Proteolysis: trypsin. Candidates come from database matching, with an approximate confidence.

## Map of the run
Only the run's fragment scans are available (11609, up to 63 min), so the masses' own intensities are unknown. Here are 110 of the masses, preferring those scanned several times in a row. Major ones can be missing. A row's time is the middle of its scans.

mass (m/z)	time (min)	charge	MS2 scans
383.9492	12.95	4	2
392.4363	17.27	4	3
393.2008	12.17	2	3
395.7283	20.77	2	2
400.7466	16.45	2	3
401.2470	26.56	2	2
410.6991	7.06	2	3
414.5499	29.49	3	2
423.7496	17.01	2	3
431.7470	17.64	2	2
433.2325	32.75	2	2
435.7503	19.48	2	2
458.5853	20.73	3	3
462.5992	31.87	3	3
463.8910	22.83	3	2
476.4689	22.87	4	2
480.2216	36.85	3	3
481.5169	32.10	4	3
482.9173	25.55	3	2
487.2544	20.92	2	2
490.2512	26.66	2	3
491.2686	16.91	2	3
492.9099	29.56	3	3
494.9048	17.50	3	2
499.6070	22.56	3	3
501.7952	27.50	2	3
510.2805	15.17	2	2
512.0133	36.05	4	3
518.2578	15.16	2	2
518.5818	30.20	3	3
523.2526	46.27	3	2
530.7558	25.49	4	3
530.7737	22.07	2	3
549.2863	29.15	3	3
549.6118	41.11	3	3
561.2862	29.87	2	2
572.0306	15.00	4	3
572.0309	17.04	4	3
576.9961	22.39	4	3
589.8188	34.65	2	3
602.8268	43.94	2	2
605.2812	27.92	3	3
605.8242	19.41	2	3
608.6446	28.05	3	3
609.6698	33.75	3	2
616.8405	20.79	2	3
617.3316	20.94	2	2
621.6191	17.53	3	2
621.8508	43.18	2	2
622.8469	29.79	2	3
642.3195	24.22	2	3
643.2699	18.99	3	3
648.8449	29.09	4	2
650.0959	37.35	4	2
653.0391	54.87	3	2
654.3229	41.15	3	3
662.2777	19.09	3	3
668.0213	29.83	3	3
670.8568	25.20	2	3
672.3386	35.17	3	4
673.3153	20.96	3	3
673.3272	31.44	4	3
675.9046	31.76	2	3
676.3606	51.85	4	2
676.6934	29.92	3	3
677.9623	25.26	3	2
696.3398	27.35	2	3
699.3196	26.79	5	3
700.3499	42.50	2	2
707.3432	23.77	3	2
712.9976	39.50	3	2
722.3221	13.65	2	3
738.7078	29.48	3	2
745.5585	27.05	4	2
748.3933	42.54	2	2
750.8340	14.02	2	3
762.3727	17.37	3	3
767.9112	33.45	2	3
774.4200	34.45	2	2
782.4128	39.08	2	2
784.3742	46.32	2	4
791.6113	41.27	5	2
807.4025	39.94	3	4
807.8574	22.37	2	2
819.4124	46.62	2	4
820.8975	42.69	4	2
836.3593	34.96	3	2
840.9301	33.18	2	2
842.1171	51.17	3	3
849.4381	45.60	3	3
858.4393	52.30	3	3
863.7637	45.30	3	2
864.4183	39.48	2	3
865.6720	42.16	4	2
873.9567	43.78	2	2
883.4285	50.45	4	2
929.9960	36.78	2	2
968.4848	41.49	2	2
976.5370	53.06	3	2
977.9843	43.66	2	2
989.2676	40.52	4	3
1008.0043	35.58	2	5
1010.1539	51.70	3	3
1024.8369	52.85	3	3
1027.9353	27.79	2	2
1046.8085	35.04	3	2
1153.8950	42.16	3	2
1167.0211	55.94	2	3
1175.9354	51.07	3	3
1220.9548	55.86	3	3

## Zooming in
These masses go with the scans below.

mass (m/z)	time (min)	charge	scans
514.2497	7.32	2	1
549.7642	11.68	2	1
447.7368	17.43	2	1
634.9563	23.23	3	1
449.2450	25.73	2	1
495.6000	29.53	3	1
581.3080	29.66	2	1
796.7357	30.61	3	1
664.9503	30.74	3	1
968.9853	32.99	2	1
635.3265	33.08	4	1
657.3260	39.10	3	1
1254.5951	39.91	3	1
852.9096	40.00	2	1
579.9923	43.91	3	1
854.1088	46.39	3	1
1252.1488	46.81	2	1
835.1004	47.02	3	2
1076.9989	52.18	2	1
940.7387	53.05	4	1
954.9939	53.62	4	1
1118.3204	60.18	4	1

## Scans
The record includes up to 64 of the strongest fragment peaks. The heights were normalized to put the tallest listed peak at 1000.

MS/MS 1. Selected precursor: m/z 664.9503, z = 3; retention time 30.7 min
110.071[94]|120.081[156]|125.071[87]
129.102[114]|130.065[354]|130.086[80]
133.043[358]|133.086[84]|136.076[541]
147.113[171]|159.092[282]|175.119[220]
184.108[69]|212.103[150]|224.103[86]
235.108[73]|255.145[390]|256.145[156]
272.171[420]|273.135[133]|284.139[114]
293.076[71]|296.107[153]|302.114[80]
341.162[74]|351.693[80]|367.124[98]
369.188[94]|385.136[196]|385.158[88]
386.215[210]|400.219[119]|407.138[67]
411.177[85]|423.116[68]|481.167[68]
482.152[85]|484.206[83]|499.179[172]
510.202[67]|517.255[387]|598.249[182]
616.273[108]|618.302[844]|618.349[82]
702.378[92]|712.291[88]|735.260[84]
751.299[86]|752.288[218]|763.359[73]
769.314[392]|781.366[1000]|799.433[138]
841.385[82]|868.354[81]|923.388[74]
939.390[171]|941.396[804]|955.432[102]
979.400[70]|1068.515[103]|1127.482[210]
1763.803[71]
Assigned peaks: Imm-C(cam) 133.043, Imm-Y 136.076, Imm-W 159.092, y1 175.119, a2 184.108, b2 212.103, y2-NH3 255.145, PW-CO internal 256.145, y2 272.171, PW internal 284.139, GPW internal 341.162, b4-NH3 367.124, y3-NH3 369.188, PDGD internal 385.136, y3 386.215, b5-H2O 481.167, b5-NH3 482.152, PDGDV internal 484.206, b5 499.179, YTMN internal 510.202, y4 517.255, b6 598.249, y5 618.302, b7 712.291, b8-H2O 751.299, b8-NH3 752.288, y6-H2O 763.359, b8 769.314, y6 781.366, y7-H2O 923.388, y7 941.396, y8 1127.482
ID: NPDGDVNGPWC[Carbamidomethyl]YTMNPR (confident, 99%)

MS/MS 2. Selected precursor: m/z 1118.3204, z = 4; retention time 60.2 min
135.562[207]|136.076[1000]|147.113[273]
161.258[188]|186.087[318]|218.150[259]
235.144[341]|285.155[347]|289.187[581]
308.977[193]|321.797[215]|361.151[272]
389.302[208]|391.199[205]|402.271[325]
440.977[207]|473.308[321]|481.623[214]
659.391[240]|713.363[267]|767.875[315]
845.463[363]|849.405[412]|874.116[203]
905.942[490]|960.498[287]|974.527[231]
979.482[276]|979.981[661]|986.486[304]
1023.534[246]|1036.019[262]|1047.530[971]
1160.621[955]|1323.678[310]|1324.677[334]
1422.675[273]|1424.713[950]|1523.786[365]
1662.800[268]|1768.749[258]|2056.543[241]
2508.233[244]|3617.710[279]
Assigned peaks: Imm-Y 136.076, y1 147.113, GQ internal 186.087, y2 218.150, a2 235.144, VGQ internal 285.155, y3 289.187, b3 391.199, y4 402.271, y5 473.308, y6 659.391, b12++ 767.875, y7 845.463, b13++ 849.405, b14++ 905.942, y8 960.498, b15++ 979.482, b15++ M+1 979.981, b16++ 1036.019, y9 1047.530, y10 1160.621, y11 1323.678, y11 M+1 1324.677, y12 1424.713, y13 1523.786
ID: VYQM[Oxidation]DVQQELQRYLFLVGQVYN[Deamidated]TLVTYISDWWALAAK via the M+1 peak (possible, 50%); VYQM[Oxidation]DVQQELQRYLFLVGQVYNTLVTYISDWWALAAK via the M+2 peak (unlikely, 30%); VYQM[Oxidation]DVQQELQRYLFLVGQ[Deamidated]VYNTLVTYISDWWALAAK via the M+1 peak (unlikely, 10%)
The extra dalton could be deamidation or an isotope peak.

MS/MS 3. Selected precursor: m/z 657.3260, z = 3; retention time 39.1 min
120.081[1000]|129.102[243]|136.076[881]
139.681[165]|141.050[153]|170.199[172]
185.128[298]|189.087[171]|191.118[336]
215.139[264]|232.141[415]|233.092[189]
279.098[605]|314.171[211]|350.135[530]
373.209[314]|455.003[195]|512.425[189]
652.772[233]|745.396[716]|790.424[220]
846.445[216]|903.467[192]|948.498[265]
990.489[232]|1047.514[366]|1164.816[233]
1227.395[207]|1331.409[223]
Assigned peaks: Imm-F 120.081, Imm-Y 136.076, AL internal 185.128, TS internal 189.087, y2 232.141, b2 279.098, ALE internal 314.171, b3 350.135, y7 745.396, y8 846.445, y9 903.467, y10 990.489, y11 1047.514
ID: YDALEIFAGSGTSGQQLGR (probable, 90%)

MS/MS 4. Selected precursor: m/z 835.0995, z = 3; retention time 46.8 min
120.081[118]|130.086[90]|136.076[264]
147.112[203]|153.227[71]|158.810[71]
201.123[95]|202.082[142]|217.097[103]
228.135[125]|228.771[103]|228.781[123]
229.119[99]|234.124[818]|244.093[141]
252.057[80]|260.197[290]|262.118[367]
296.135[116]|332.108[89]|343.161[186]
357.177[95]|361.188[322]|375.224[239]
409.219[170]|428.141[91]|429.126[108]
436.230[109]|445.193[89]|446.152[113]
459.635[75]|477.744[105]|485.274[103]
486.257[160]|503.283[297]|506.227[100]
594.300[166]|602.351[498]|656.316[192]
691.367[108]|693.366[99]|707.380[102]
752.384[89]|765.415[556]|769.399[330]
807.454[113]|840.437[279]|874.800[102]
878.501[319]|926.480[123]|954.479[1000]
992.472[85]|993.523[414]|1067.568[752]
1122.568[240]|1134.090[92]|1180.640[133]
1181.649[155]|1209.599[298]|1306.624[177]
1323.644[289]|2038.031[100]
Assigned peaks: Imm-F 120.081, y1-NH3 130.086, Imm-Y 136.076, y1 147.112, DL-CO internal 201.123, NS internal 202.082, NI internal 228.135, DL internal 229.119, a2 234.124, QD internal 244.093, y2 260.197, b2 262.118, ASH internal 296.135, SED internal 332.108, VQD internal 343.161, QDL internal 357.177, b3 361.188, y3 375.224, ASHI internal 409.219, HIAN internal 436.230, SEDL internal 445.193, NSED internal 446.152, b9++ 477.744, y4-H2O 485.274, y4-NH3 486.257, y4 503.283, YVQD internal 506.227, y5 602.351, b6 656.316, b13++ 691.367, y6 765.415, b7 769.399, b8 840.437, y7 878.501, a9 926.480, b9 954.479, y8 993.523, b10 1067.568, y9 1122.568, b11 1180.640, b11 M+1 1181.649, y10 1209.599, y11-NH3 1306.624, y11 1323.644
ID: NFVASHIANILNSEDLYVQDLK (confident, 99%)

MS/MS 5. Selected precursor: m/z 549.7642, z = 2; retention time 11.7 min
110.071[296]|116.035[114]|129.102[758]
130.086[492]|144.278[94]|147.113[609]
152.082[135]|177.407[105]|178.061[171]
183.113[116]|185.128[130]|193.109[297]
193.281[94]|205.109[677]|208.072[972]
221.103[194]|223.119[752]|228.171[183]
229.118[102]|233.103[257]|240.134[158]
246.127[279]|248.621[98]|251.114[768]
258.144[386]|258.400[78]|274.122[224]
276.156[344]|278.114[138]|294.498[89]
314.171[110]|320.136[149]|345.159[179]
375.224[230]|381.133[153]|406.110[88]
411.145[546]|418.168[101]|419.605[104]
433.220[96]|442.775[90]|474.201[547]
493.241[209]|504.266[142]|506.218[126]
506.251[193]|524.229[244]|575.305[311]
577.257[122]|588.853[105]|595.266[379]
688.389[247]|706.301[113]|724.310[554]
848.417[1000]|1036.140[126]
Assigned peaks: Imm-H 110.071, y1-H2O 129.102, y1-NH3 130.086, y1 147.113, IA internal 185.128, a2 223.119, EV internal 229.118, b2-H2O 233.103, C[Carbamidomethyl]I-CO internal 246.127, b2 251.114, y2-H2O 258.144, C[Carbamidomethyl]I internal 274.122, y2 276.156, IAE internal 314.171, C[Carbamidomethyl]IA internal 345.159, y3 375.224, b3 411.145, C[Carbamidomethyl]IAE internal 474.201, y8++ 493.241, y4 504.266, b4-H2O 506.218, b4 524.229, y5 575.305, b5-H2O 577.257, b5 595.266, y6 688.389, b6-H2O 706.301, b6 724.310, y7 848.417
ID: [Delta:H(2)C(2)]-SHC[Carbamidomethyl]IAEVEK (probable, 90%)

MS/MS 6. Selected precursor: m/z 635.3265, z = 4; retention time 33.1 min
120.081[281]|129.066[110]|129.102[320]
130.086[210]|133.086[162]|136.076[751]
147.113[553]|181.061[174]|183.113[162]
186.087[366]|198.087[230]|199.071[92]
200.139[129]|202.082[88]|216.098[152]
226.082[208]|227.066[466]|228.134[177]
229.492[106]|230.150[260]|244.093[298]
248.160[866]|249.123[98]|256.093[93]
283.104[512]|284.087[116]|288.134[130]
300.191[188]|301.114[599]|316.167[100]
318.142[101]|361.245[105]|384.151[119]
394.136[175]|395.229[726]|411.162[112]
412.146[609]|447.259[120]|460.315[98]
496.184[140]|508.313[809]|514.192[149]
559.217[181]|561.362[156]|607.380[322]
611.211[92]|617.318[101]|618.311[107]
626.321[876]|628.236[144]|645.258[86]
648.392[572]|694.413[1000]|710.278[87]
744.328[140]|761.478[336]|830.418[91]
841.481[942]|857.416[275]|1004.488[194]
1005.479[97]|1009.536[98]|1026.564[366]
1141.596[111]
Assigned peaks: y1-H2O 129.102, y1-NH3 130.086, Imm-Y 136.076, y1 147.113, a2 200.139, b2 228.134, y3 361.245, y4 460.315, y5 561.362, y6 648.392, y7 761.478
ID: QVLSNENTQLNSNNGYLSTVTIK via the M+1 peak (likely, 75%); QVLSNENTQLNSNN[Deamidated]GYLSTVTIK (unlikely, 5%)
The extra dalton could be deamidation or an isotope peak.

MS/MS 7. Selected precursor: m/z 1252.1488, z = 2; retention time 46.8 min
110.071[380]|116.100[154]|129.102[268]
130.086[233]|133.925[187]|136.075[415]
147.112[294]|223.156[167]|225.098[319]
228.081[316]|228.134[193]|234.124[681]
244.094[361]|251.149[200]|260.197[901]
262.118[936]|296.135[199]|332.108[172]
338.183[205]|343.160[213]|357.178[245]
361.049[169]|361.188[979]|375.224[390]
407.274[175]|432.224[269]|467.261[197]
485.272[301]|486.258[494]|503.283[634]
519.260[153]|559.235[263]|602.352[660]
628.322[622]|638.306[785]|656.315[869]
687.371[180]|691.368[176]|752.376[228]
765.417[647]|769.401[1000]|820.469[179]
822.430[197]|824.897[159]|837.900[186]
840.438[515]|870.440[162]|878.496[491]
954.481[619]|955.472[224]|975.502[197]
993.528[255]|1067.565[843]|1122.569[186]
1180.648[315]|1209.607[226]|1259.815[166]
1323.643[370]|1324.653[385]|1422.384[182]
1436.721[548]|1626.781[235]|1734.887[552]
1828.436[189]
The same neutral mass as scan 4, at another charge and at about the same time. Shared peaks include scan 4's y4, y5, y6, y7, y8, y9, y10 and y11.
Assigned peaks: Imm-H 110.071, y1-H2O 129.102, y1-NH3 130.086, Imm-Y 136.075, y1 147.112, HI-CO internal 223.156, SH internal 225.098, NI internal 228.134, a2 234.124, QD internal 244.094, HI internal 251.149, y2 260.197, b2 262.118, ASH internal 296.135, SED internal 332.108, SHI internal 338.183, VQD internal 343.160, QDL internal 357.178, b3 361.188, y3 375.224, b4 432.224, y4-H2O 485.272, y4-NH3 486.258, y4 503.283, b5 519.260, y5 602.352, a6 628.322, b6-H2O 638.306, b6 656.315, b13++ 691.368, b7-NH3 752.376, y6 765.417, b7 769.401, b8-H2O 822.430, b8 840.438, y7 878.496, b9 954.481, y8 993.528, b10 1067.565, y9 1122.569, b11 1180.648, y10 1209.607, y11 1323.643, y11 M+1 1324.653, y12 1436.721, y15 1734.887
ID: NFVASHIANILNSEDLYVQDLK (confident, 99%)

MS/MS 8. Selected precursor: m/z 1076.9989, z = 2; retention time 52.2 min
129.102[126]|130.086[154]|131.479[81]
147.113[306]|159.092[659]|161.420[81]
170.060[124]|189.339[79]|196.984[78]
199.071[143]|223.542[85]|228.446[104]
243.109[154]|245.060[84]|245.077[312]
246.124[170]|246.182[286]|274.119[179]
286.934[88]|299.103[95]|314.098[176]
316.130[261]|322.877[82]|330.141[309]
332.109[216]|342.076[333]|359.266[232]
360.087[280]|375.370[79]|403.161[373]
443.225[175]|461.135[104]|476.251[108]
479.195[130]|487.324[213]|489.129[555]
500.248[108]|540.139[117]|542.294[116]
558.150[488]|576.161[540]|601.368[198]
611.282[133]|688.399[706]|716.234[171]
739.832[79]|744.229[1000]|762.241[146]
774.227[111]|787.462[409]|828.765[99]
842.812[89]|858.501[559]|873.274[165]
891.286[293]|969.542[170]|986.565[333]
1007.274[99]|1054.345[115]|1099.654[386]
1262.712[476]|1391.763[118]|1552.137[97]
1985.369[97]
Assigned peaks: y1-H2O 129.102, y1-NH3 130.086, y1 147.113, Imm-W 159.092, NQ internal 243.109, b2 245.060, DE internal 245.077, SW-CO internal 246.124, y2 246.182, SW internal 274.119, DES-H2O internal 314.098, WE internal 316.130, SNQ internal 330.141, DES internal 332.109, b3-H2O 342.076, y3 359.266, b3 360.087, ESW internal 403.161, SNQL internal 443.225, a4 461.135, YLQA internal 476.251, WEY internal 479.195, y4 487.324, b4 489.129, b5-H2O 558.150, b5 576.161, y5 601.368, y6 688.399, b6-H2O 744.229, b6 762.241, y7 787.462, y8 858.501, b7-H2O 873.274, b7 891.286, y9-NH3 969.542, y9 986.565, b8 1054.345, y10 1099.654, y11 1262.712, y12 1391.763
ID: C[Pyro-carbamidomethyl]TDESWEYLQAVSNQLVK (likely, 75%)

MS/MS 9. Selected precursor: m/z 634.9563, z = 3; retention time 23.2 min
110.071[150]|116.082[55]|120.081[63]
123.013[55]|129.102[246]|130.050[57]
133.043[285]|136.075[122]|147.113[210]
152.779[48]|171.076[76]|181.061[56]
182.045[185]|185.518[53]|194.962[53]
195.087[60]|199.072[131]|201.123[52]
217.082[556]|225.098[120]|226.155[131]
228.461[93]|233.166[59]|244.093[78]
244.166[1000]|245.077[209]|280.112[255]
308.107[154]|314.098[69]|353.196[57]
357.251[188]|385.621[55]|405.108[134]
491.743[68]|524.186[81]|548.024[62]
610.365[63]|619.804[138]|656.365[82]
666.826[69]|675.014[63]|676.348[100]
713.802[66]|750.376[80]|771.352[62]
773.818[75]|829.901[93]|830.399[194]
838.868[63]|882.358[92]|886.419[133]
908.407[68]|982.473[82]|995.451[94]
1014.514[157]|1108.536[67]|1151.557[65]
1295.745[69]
Assigned peaks: Imm-H 110.071, Imm-F 120.081, y1-H2O 129.102, Imm-C(cam) 133.043, y1 147.113, LS internal 201.123, a2 217.082, SH internal 225.098, y2-H2O 226.155, y2 244.166, b2 245.077, C[Carbamidomethyl]F-CO internal 280.112, C[Carbamidomethyl]F internal 308.107, SHK internal 353.196, y3 357.251, b3 405.108, y11++ 619.804, y6 656.365, y12++ 676.348, b13++ 773.818, y14++ 829.901, y8 886.419, y9 1014.514, y10 1151.557
ID: N[Deamidated]EC[Carbamidomethyl]FLSHKDDSPDLPK (probable, 95%)

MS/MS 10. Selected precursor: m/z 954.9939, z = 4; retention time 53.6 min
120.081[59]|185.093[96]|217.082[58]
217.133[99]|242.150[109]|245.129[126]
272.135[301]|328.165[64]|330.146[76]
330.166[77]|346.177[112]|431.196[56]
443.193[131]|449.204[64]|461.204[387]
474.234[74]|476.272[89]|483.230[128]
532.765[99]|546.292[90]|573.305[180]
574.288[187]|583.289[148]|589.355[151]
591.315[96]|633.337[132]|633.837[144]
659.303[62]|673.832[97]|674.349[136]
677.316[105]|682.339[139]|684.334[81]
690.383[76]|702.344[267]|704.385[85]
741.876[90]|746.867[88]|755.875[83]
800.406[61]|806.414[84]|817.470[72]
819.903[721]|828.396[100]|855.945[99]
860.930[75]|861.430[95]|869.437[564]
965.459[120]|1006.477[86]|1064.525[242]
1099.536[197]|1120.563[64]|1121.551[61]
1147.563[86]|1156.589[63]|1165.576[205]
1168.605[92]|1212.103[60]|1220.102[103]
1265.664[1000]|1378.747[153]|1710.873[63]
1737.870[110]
Assigned peaks: Imm-F 120.081, PS internal 185.093, TD internal 217.082, PF-CO internal 217.133, LQ internal 242.150, PF internal 245.129, b2 272.135, PTF-H2O internal 328.165, TDL internal 330.166, PTF internal 346.177, PSYT internal 449.204, PFTD internal 461.204, PTFQ internal 474.234, y4 476.272, b8++ 483.230, b9++ 532.765, PTFQV internal 573.305, b10-H2O++ 574.288, b10++ 583.289, y5 589.355, y11++ 633.337, y11++ M+1 633.837, b12-NH3++ 673.832, PSYTLD internal 677.316, b12++ 682.339, PFTDLQ internal 702.344, y6 704.385, b13-H2O++ 746.867, b13++ 755.875, a7 800.406, y7 817.470, b14++ 819.903, b7 828.396, b15-NH3++ 860.930, b15-NH3++ M+1 861.430, b15++ 869.437, b8 965.459, b9 1064.525, b19++ 1099.536, b10-H2O 1147.563, b10 1165.576, y10 1168.605, b21++ 1220.102, y11 1265.664, y12 1378.747, b15 1737.870
ID: RN[Deamidated]NQNSIHVTPTFQVPFTDLQIPSYTLDLSEIK (probable, 85%); RNN[Deamidated]QNSIHVTPTFQVPFTDLQIPSYTLDLSEIK (unlikely, 5%); RNNQN[Deamidated]SIHVTPTFQVPFTDLQIPSYTLDLSEIK (unlikely, 5%)
Localization is not certain.

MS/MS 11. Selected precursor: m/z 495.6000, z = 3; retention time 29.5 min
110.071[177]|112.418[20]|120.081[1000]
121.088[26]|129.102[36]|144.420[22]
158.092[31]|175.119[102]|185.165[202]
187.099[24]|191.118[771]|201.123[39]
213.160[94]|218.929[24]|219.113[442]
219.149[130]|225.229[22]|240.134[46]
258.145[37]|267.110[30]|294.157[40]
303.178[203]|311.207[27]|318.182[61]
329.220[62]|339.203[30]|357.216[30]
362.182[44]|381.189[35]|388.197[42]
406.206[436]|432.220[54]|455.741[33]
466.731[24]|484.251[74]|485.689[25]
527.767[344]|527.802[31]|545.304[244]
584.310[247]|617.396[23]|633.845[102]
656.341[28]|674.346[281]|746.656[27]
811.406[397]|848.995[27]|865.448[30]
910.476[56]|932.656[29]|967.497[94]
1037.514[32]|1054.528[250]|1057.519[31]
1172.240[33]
Assigned peaks: Imm-H 110.071, Imm-F 120.081, y1-NH3 158.092, y1 175.119, VL-CO internal 185.165, a2 191.118, LS internal 201.123, VL internal 213.160, b2 219.113, LSG-H2O internal 240.134, LSG internal 258.145, HE internal 267.110, GVH internal 294.157, y2 303.178, b3 318.182, VLSG internal 357.216, SGVH internal 381.189, y6++ 406.206, y3 432.220, y7++ 455.741, y8++ 484.251, y9++ 527.767, y4 545.304, y10++ 584.310, y11++ 633.845, y5-H2O 656.341, y5 674.346, y6 811.406, y7 910.476, y8 967.497, y9 1054.528
ID: AFVLSGVHELEQR (confident, 99%)

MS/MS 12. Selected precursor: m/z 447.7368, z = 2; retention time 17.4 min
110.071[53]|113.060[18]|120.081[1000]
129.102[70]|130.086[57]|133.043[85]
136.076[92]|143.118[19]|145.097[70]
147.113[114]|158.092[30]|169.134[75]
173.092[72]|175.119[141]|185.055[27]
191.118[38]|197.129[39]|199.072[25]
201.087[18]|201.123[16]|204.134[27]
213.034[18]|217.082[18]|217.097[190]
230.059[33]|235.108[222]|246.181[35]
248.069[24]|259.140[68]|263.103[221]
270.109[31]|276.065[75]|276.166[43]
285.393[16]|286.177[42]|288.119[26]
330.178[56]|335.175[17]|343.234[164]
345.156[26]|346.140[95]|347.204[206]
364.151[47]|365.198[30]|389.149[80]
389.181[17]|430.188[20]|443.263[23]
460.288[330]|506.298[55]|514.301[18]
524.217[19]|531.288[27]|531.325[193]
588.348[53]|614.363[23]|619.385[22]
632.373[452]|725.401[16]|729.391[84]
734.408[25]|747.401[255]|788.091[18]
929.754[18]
Assigned peaks: Imm-F 120.081, TA-CO internal 145.097, y1-NH3 158.092, TA internal 173.092, y1 175.119, DT-H2O internal 199.072, DT internal 217.082, a2 235.108, y2-NH3 259.140, b2 263.103, DTA-H2O internal 270.109, y2 276.166, TAL internal 286.177, DTA internal 288.119, y3-NH3 330.178, b3-H2O 346.140, y3 347.204, b3 364.151, y7-H2O++ 365.198, y4-NH3 443.263, y4 460.288, y5-NH3 514.301, y5 531.325, y6-H2O 614.363, y6 632.373, y7-H2O 729.391, y7 747.401
ID: FDTALATR (confident, 99%)
Probable co-eluting peptide: C[Carbamidomethyl]DLYPVK, charge 2, m/z 447.72; its peaks: y1 147.113, y2 246.181, b2 276.065, y3 343.234, b3 389.149, y4 506.298, y5 619.385, y6 734.408

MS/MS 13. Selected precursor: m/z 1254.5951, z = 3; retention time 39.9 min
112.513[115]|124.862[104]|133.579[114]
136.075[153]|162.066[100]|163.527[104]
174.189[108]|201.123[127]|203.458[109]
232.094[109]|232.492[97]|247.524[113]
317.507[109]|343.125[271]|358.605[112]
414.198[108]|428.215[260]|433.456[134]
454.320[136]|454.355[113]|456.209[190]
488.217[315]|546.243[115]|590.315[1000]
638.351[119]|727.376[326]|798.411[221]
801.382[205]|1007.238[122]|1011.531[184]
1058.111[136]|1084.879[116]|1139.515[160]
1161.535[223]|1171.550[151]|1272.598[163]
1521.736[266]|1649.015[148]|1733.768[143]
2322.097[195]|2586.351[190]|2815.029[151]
Assigned peaks: Imm-Y 136.075, SL internal 201.123, SSG internal 232.094, b4-NH3 343.125, b5-NH3 456.209, y6 590.315, y7 727.376, y8 798.411, y10 1011.531, y22++ 1161.535, y11 1171.550, y12 1272.598, y22 2322.097
ID: QSSGLYSLSSMVTVPASTSETQTFTC[Carbamidomethyl]NVAHPASSTK (possible, 60%)

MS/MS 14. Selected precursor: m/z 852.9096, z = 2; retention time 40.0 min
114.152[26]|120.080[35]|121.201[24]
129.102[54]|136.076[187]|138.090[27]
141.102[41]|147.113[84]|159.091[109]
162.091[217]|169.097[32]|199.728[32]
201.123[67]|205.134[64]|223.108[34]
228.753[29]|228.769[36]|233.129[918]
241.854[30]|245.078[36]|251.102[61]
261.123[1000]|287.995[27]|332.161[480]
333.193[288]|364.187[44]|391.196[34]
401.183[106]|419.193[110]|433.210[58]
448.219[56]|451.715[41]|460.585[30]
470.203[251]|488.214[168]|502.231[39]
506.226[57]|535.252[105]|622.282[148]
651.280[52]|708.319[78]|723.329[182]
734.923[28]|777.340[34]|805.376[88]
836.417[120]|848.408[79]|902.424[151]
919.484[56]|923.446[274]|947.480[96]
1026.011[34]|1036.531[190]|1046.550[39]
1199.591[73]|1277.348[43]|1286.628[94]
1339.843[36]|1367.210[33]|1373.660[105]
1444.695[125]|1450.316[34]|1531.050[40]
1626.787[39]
Assigned peaks: y1-H2O 129.102, Imm-Y 136.076, y1 147.113, Imm-W 159.091, a1 162.091, LS internal 201.123, SY-CO internal 223.108, a2 233.129, SY internal 251.102, b2 261.123, b3 332.161, y2 333.193, SYL internal 364.187, a4 391.196, b4-H2O 401.183, b4 419.193, y3 448.219, b5-H2O 488.214, b5 506.226, y4 535.252, y5 622.282, b6-H2O 651.280, y6 723.329, y7 836.417, y8 923.446, y9 1036.531, y10 1199.591, y11 1286.628, y12 1373.660, y13 1444.695
ID: [Delta:H(2)C(2)]-YAASSYLSLTSSDWK (probable, 85%)

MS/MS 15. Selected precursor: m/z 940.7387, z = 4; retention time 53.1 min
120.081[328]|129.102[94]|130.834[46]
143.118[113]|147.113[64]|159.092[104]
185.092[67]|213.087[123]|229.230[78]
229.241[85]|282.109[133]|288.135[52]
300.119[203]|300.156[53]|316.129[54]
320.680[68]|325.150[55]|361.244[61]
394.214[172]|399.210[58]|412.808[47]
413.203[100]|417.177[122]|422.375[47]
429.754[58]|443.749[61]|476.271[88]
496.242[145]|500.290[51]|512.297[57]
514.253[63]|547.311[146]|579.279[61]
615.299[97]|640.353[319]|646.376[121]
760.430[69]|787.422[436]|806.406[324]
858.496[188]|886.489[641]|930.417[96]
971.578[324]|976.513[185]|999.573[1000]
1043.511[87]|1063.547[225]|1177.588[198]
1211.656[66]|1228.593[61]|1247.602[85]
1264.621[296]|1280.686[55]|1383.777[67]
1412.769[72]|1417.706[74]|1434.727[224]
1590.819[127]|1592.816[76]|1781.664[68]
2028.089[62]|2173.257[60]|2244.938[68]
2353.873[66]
Assigned peaks: Imm-F 120.081, y1-H2O 129.102, y1 147.113, Imm-W 159.092, PD-CO internal 185.092, PD internal 213.087, PDS-H2O internal 282.109, TW internal 288.135, PDS internal 300.119, WE internal 316.129, b5++ 320.680, y3 361.244, b6++ 394.214, b3 399.210, LPDS internal 413.203, TWE internal 417.177, b7++ 443.749, y4 476.271, b8++ 500.290, b4 512.297, PDSLT internal 514.253, y5 547.311, PDSLTT internal 615.299, b5 640.353, y6 646.376, b6 787.422, y7 806.406, a7 858.496, b7 886.489, a8 971.578, y9 976.513, b8 999.573, y10 1063.547, y11 1177.588, b10 1211.656, y12-NH3 1247.602, y12 1264.621, b11-H2O 1280.686, y14-NH3 1417.706, y14 1434.727, y16 1590.819
ID: RNQLQFVLPDSLTTWEIQGVGISNSGIC[Carbamidomethyl]VADTLK (confident, 99%)

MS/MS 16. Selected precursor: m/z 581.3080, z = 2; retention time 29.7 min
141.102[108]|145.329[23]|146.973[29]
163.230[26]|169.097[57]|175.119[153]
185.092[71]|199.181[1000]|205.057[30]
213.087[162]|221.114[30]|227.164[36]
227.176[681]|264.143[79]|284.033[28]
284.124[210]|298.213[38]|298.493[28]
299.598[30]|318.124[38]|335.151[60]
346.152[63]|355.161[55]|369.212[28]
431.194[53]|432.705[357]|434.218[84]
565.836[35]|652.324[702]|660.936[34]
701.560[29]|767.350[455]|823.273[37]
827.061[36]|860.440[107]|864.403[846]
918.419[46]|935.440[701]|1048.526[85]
Assigned peaks: y1 175.119, a2 199.181, b2 227.176, b3 298.213, y7++ 432.705, y7 864.403, y8-NH3 918.419, y8 935.440, y9 1048.526
ID: LIANTLC[Carbamidomethyl]NSR (possible, 40%)

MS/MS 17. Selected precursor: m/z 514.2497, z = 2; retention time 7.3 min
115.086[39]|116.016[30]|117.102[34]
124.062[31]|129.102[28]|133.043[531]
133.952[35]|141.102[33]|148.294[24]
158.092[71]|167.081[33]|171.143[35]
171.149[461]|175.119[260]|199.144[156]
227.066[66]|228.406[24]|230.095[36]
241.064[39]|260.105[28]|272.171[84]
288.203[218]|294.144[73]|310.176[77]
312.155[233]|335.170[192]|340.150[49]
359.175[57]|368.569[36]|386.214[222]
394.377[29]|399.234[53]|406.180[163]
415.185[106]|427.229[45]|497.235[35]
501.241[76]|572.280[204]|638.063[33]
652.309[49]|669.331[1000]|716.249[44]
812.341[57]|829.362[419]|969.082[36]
Assigned peaks: Imm-C(cam) 133.043, y1-NH3 158.092, a2 171.149, y1 175.119, b2 199.144, VC[Carbamidomethyl] internal 260.105, y2 272.171, y6++ 335.170, b3 359.175, y3 386.214, y7-H2O++ 406.180, y7++ 415.185, y4 501.241, y5 572.280, y6-NH3 652.309, y6 669.331, y7-NH3 812.341, y7 829.362
ID: VVC[Carbamidomethyl]PADNPR (probable, 90%)

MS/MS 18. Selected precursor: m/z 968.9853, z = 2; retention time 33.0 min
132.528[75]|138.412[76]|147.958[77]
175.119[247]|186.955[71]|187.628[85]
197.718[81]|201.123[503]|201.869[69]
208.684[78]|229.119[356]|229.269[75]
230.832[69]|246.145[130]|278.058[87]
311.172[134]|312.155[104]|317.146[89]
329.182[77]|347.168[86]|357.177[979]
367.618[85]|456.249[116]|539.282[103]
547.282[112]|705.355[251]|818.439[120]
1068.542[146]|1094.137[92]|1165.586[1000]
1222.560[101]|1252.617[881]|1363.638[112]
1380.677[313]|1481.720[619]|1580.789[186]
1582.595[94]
Assigned peaks: y1 175.119, a2 201.123, b2 229.119, a3 329.182, y3 347.168, b3 357.177, y5 547.282, y7 705.355, y8 818.439, y15 1580.789
ID: DLQM[Oxidation]IQSLSSLSASLGDR (probable, 90%)

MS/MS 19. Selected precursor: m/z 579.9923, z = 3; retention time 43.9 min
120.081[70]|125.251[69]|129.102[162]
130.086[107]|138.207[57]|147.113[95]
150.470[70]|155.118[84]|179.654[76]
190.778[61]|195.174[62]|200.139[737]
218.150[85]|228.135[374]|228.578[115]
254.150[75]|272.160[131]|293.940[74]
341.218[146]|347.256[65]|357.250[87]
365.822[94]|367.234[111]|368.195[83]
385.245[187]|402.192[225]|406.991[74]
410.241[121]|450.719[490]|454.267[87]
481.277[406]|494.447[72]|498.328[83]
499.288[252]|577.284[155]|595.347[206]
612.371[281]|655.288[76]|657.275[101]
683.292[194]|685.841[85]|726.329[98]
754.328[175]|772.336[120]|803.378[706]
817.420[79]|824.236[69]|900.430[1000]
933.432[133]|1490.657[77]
Assigned peaks: y1-H2O 129.102, y1-NH3 130.086, y1 147.113, a2 200.139, b2 228.135, b3 341.218, b7-NH3++ 410.241
ID: NIINKPRVNEDANLK (likely, 65%); NLLLNHMIKDQLASK (unlikely, 5%)
The fragments do not clearly separate these candidates.

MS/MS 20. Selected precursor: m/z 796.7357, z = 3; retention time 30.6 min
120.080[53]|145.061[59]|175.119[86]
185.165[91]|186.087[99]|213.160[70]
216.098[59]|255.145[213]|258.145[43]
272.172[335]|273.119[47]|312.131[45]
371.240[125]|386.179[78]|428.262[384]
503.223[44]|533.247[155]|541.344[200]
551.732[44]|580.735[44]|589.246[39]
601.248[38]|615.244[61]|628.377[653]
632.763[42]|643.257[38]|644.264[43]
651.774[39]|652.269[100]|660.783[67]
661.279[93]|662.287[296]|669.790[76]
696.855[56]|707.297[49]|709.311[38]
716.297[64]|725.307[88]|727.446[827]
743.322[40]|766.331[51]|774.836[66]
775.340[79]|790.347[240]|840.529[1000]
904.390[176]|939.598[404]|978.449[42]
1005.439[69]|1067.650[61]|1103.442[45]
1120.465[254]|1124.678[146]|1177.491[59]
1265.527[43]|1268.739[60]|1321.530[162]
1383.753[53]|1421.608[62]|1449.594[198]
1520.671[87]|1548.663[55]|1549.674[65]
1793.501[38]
Assigned peaks: Imm-F 120.080, GS internal 145.061, y1 175.119, VI-CO internal 185.165, GQ internal 186.087, VI internal 213.160, NT internal 216.098, y2-NH3 255.145, SIG internal 258.145, y2 272.172, SGQ internal 273.119, y3 371.240, b3 386.179, y4 428.262, b8++ 503.223, b4 533.247, y5 541.344, b9-H2O++ 551.732, b10-NH3++ 580.735, b10++ 589.246, y6 628.377, b11++ 632.763, b12-H2O++ 652.269, b12++ 661.279, b5 662.287, b13-H2O++ 716.297, b13++ 725.307, y7 727.446, b14-NH3++ 766.331, b14++ 774.836, b14++ M+1 775.340, b6 790.347, y8 840.529, b7 904.390, y9 939.598, b8 1005.439, y10 1067.650, b9-NH3 1103.442, b9 1120.465, y11 1124.678, b10 1177.491, y13 1268.739, b12 1321.530, y14 1383.753, a13 1421.608, b13 1449.594, a14 1520.671, b14 1548.663, b14 M+1 1549.674
ID: NRDFEQNTDGSGQVIVSIGVPR (confident, 99%)

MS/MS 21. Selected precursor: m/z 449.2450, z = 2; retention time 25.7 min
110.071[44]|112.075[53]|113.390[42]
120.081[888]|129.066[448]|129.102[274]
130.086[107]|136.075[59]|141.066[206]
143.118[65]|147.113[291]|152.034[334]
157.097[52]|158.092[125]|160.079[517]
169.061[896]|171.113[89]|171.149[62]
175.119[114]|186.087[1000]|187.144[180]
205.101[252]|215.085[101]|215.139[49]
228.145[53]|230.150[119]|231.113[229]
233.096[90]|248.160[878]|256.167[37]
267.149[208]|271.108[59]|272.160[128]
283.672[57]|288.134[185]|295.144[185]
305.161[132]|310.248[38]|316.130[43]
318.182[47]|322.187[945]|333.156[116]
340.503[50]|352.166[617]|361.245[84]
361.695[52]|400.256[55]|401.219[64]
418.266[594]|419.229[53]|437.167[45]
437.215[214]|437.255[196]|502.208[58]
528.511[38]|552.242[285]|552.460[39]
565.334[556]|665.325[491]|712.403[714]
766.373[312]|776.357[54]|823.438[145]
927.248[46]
Assigned peaks: Imm-F 120.081, y1-H2O 129.102, y1-NH3 130.086, GI-CO internal 143.118, y1 147.113, a2 158.092, b2-NH3 169.061, GI internal 171.113, b2 186.087, IT-CO internal 187.144, IT internal 215.139, y2-H2O 230.150, y2 248.160, FF-CO internal 267.149, GIT internal 272.160, FF internal 295.144, a3 305.161, b3-NH3 316.130, FGI internal 318.182, b3 333.156, FFG internal 352.166, y3 361.245, y4-H2O 400.256, y4 418.266, FGIT internal 419.229, y5 565.334, y6 712.403, y7-NH3 823.438
ID: GQFFGITK (confident, 99%)

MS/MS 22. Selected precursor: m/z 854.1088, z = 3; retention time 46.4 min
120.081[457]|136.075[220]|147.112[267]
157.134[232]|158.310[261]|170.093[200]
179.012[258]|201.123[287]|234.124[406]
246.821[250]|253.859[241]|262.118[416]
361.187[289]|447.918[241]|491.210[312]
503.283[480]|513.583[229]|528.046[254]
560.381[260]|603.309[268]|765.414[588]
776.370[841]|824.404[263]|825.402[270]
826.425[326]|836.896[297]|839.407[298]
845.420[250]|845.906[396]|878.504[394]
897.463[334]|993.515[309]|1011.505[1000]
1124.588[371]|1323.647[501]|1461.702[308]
Compared with scan 7, the neutral mass is about 57.02 Da heavier. Recurring here: scan 7's b2, b3, y1, y4, y6, y7, y8 and y11. Shifted by that mass: that scan's b7 to 826.425, b8 to 897.463, b9 to 1011.505, b10 to 1124.588.
Assigned peaks: Imm-F 120.081, Imm-Y 136.075, y1 147.112, a2 234.124, b2 262.118, b3 361.187, y4 503.283, y6 765.414, b7 826.425, y7 878.504, b8 897.463, y8 993.515, b9 1011.505, b10 1124.588, y11 1323.647
ID: NFVASH[Carbamidomethyl]IANILNSEDLYVQDLK (likely, 70%)

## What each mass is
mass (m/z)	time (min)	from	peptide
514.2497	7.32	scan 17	VVC[Carbamidomethyl]PADNPR
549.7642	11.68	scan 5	[Delta:H(2)C(2)]-SHC[Carbamidomethyl]IAEVEK
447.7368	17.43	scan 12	FDTALATR
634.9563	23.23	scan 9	N[Deamidated]EC[Carbamidomethyl]FLSHKDDSPDLPK
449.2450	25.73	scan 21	GQFFGITK
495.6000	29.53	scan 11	AFVLSGVHELEQR
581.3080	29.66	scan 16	LIANTLC[Carbamidomethyl]NSR (only a guess)
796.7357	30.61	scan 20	NRDFEQNTDGSGQVIVSIGVPR
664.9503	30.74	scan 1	NPDGDVNGPWC[Carbamidomethyl]YTMNPR
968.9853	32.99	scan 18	DLQM[Oxidation]IQSLSSLSASLGDR
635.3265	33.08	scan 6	QVLSNENTQLNSNNGYLSTVTIK via the M+1 peak (uncertain)
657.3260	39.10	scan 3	YDALEIFAGSGTSGQQLGR
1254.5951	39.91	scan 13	QSSGLYSLSSMVTVPASTSETQTFTC[Carbamidomethyl]NVAHPASSTK (uncertain)
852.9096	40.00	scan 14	[Delta:H(2)C(2)]-YAASSYLSLTSSDWK
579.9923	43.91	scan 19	NIINKPRVNEDANLK (uncertain)
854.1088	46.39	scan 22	NFVASH[Carbamidomethyl]IANILNSEDLYVQDLK (uncertain)
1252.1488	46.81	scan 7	NFVASHIANILNSEDLYVQDLK
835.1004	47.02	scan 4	NFVASHIANILNSEDLYVQDLK
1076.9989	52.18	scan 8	C[Pyro-carbamidomethyl]TDESWEYLQAVSNQLVK (uncertain)
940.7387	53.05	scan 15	RNQLQFVLPDSLTTWEIQGVGISNSGIC[Carbamidomethyl]VADTLK
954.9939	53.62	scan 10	RN[Deamidated]NQNSIHVTPTFQVPFTDLQIPSYTLDLSEIK (site uncertain)
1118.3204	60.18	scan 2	VYQM[Oxidation]DVQQELQRYLFLVGQVYN[Deamidated]TLVTYISDWWALAAK via the M+1 peak (uncertain)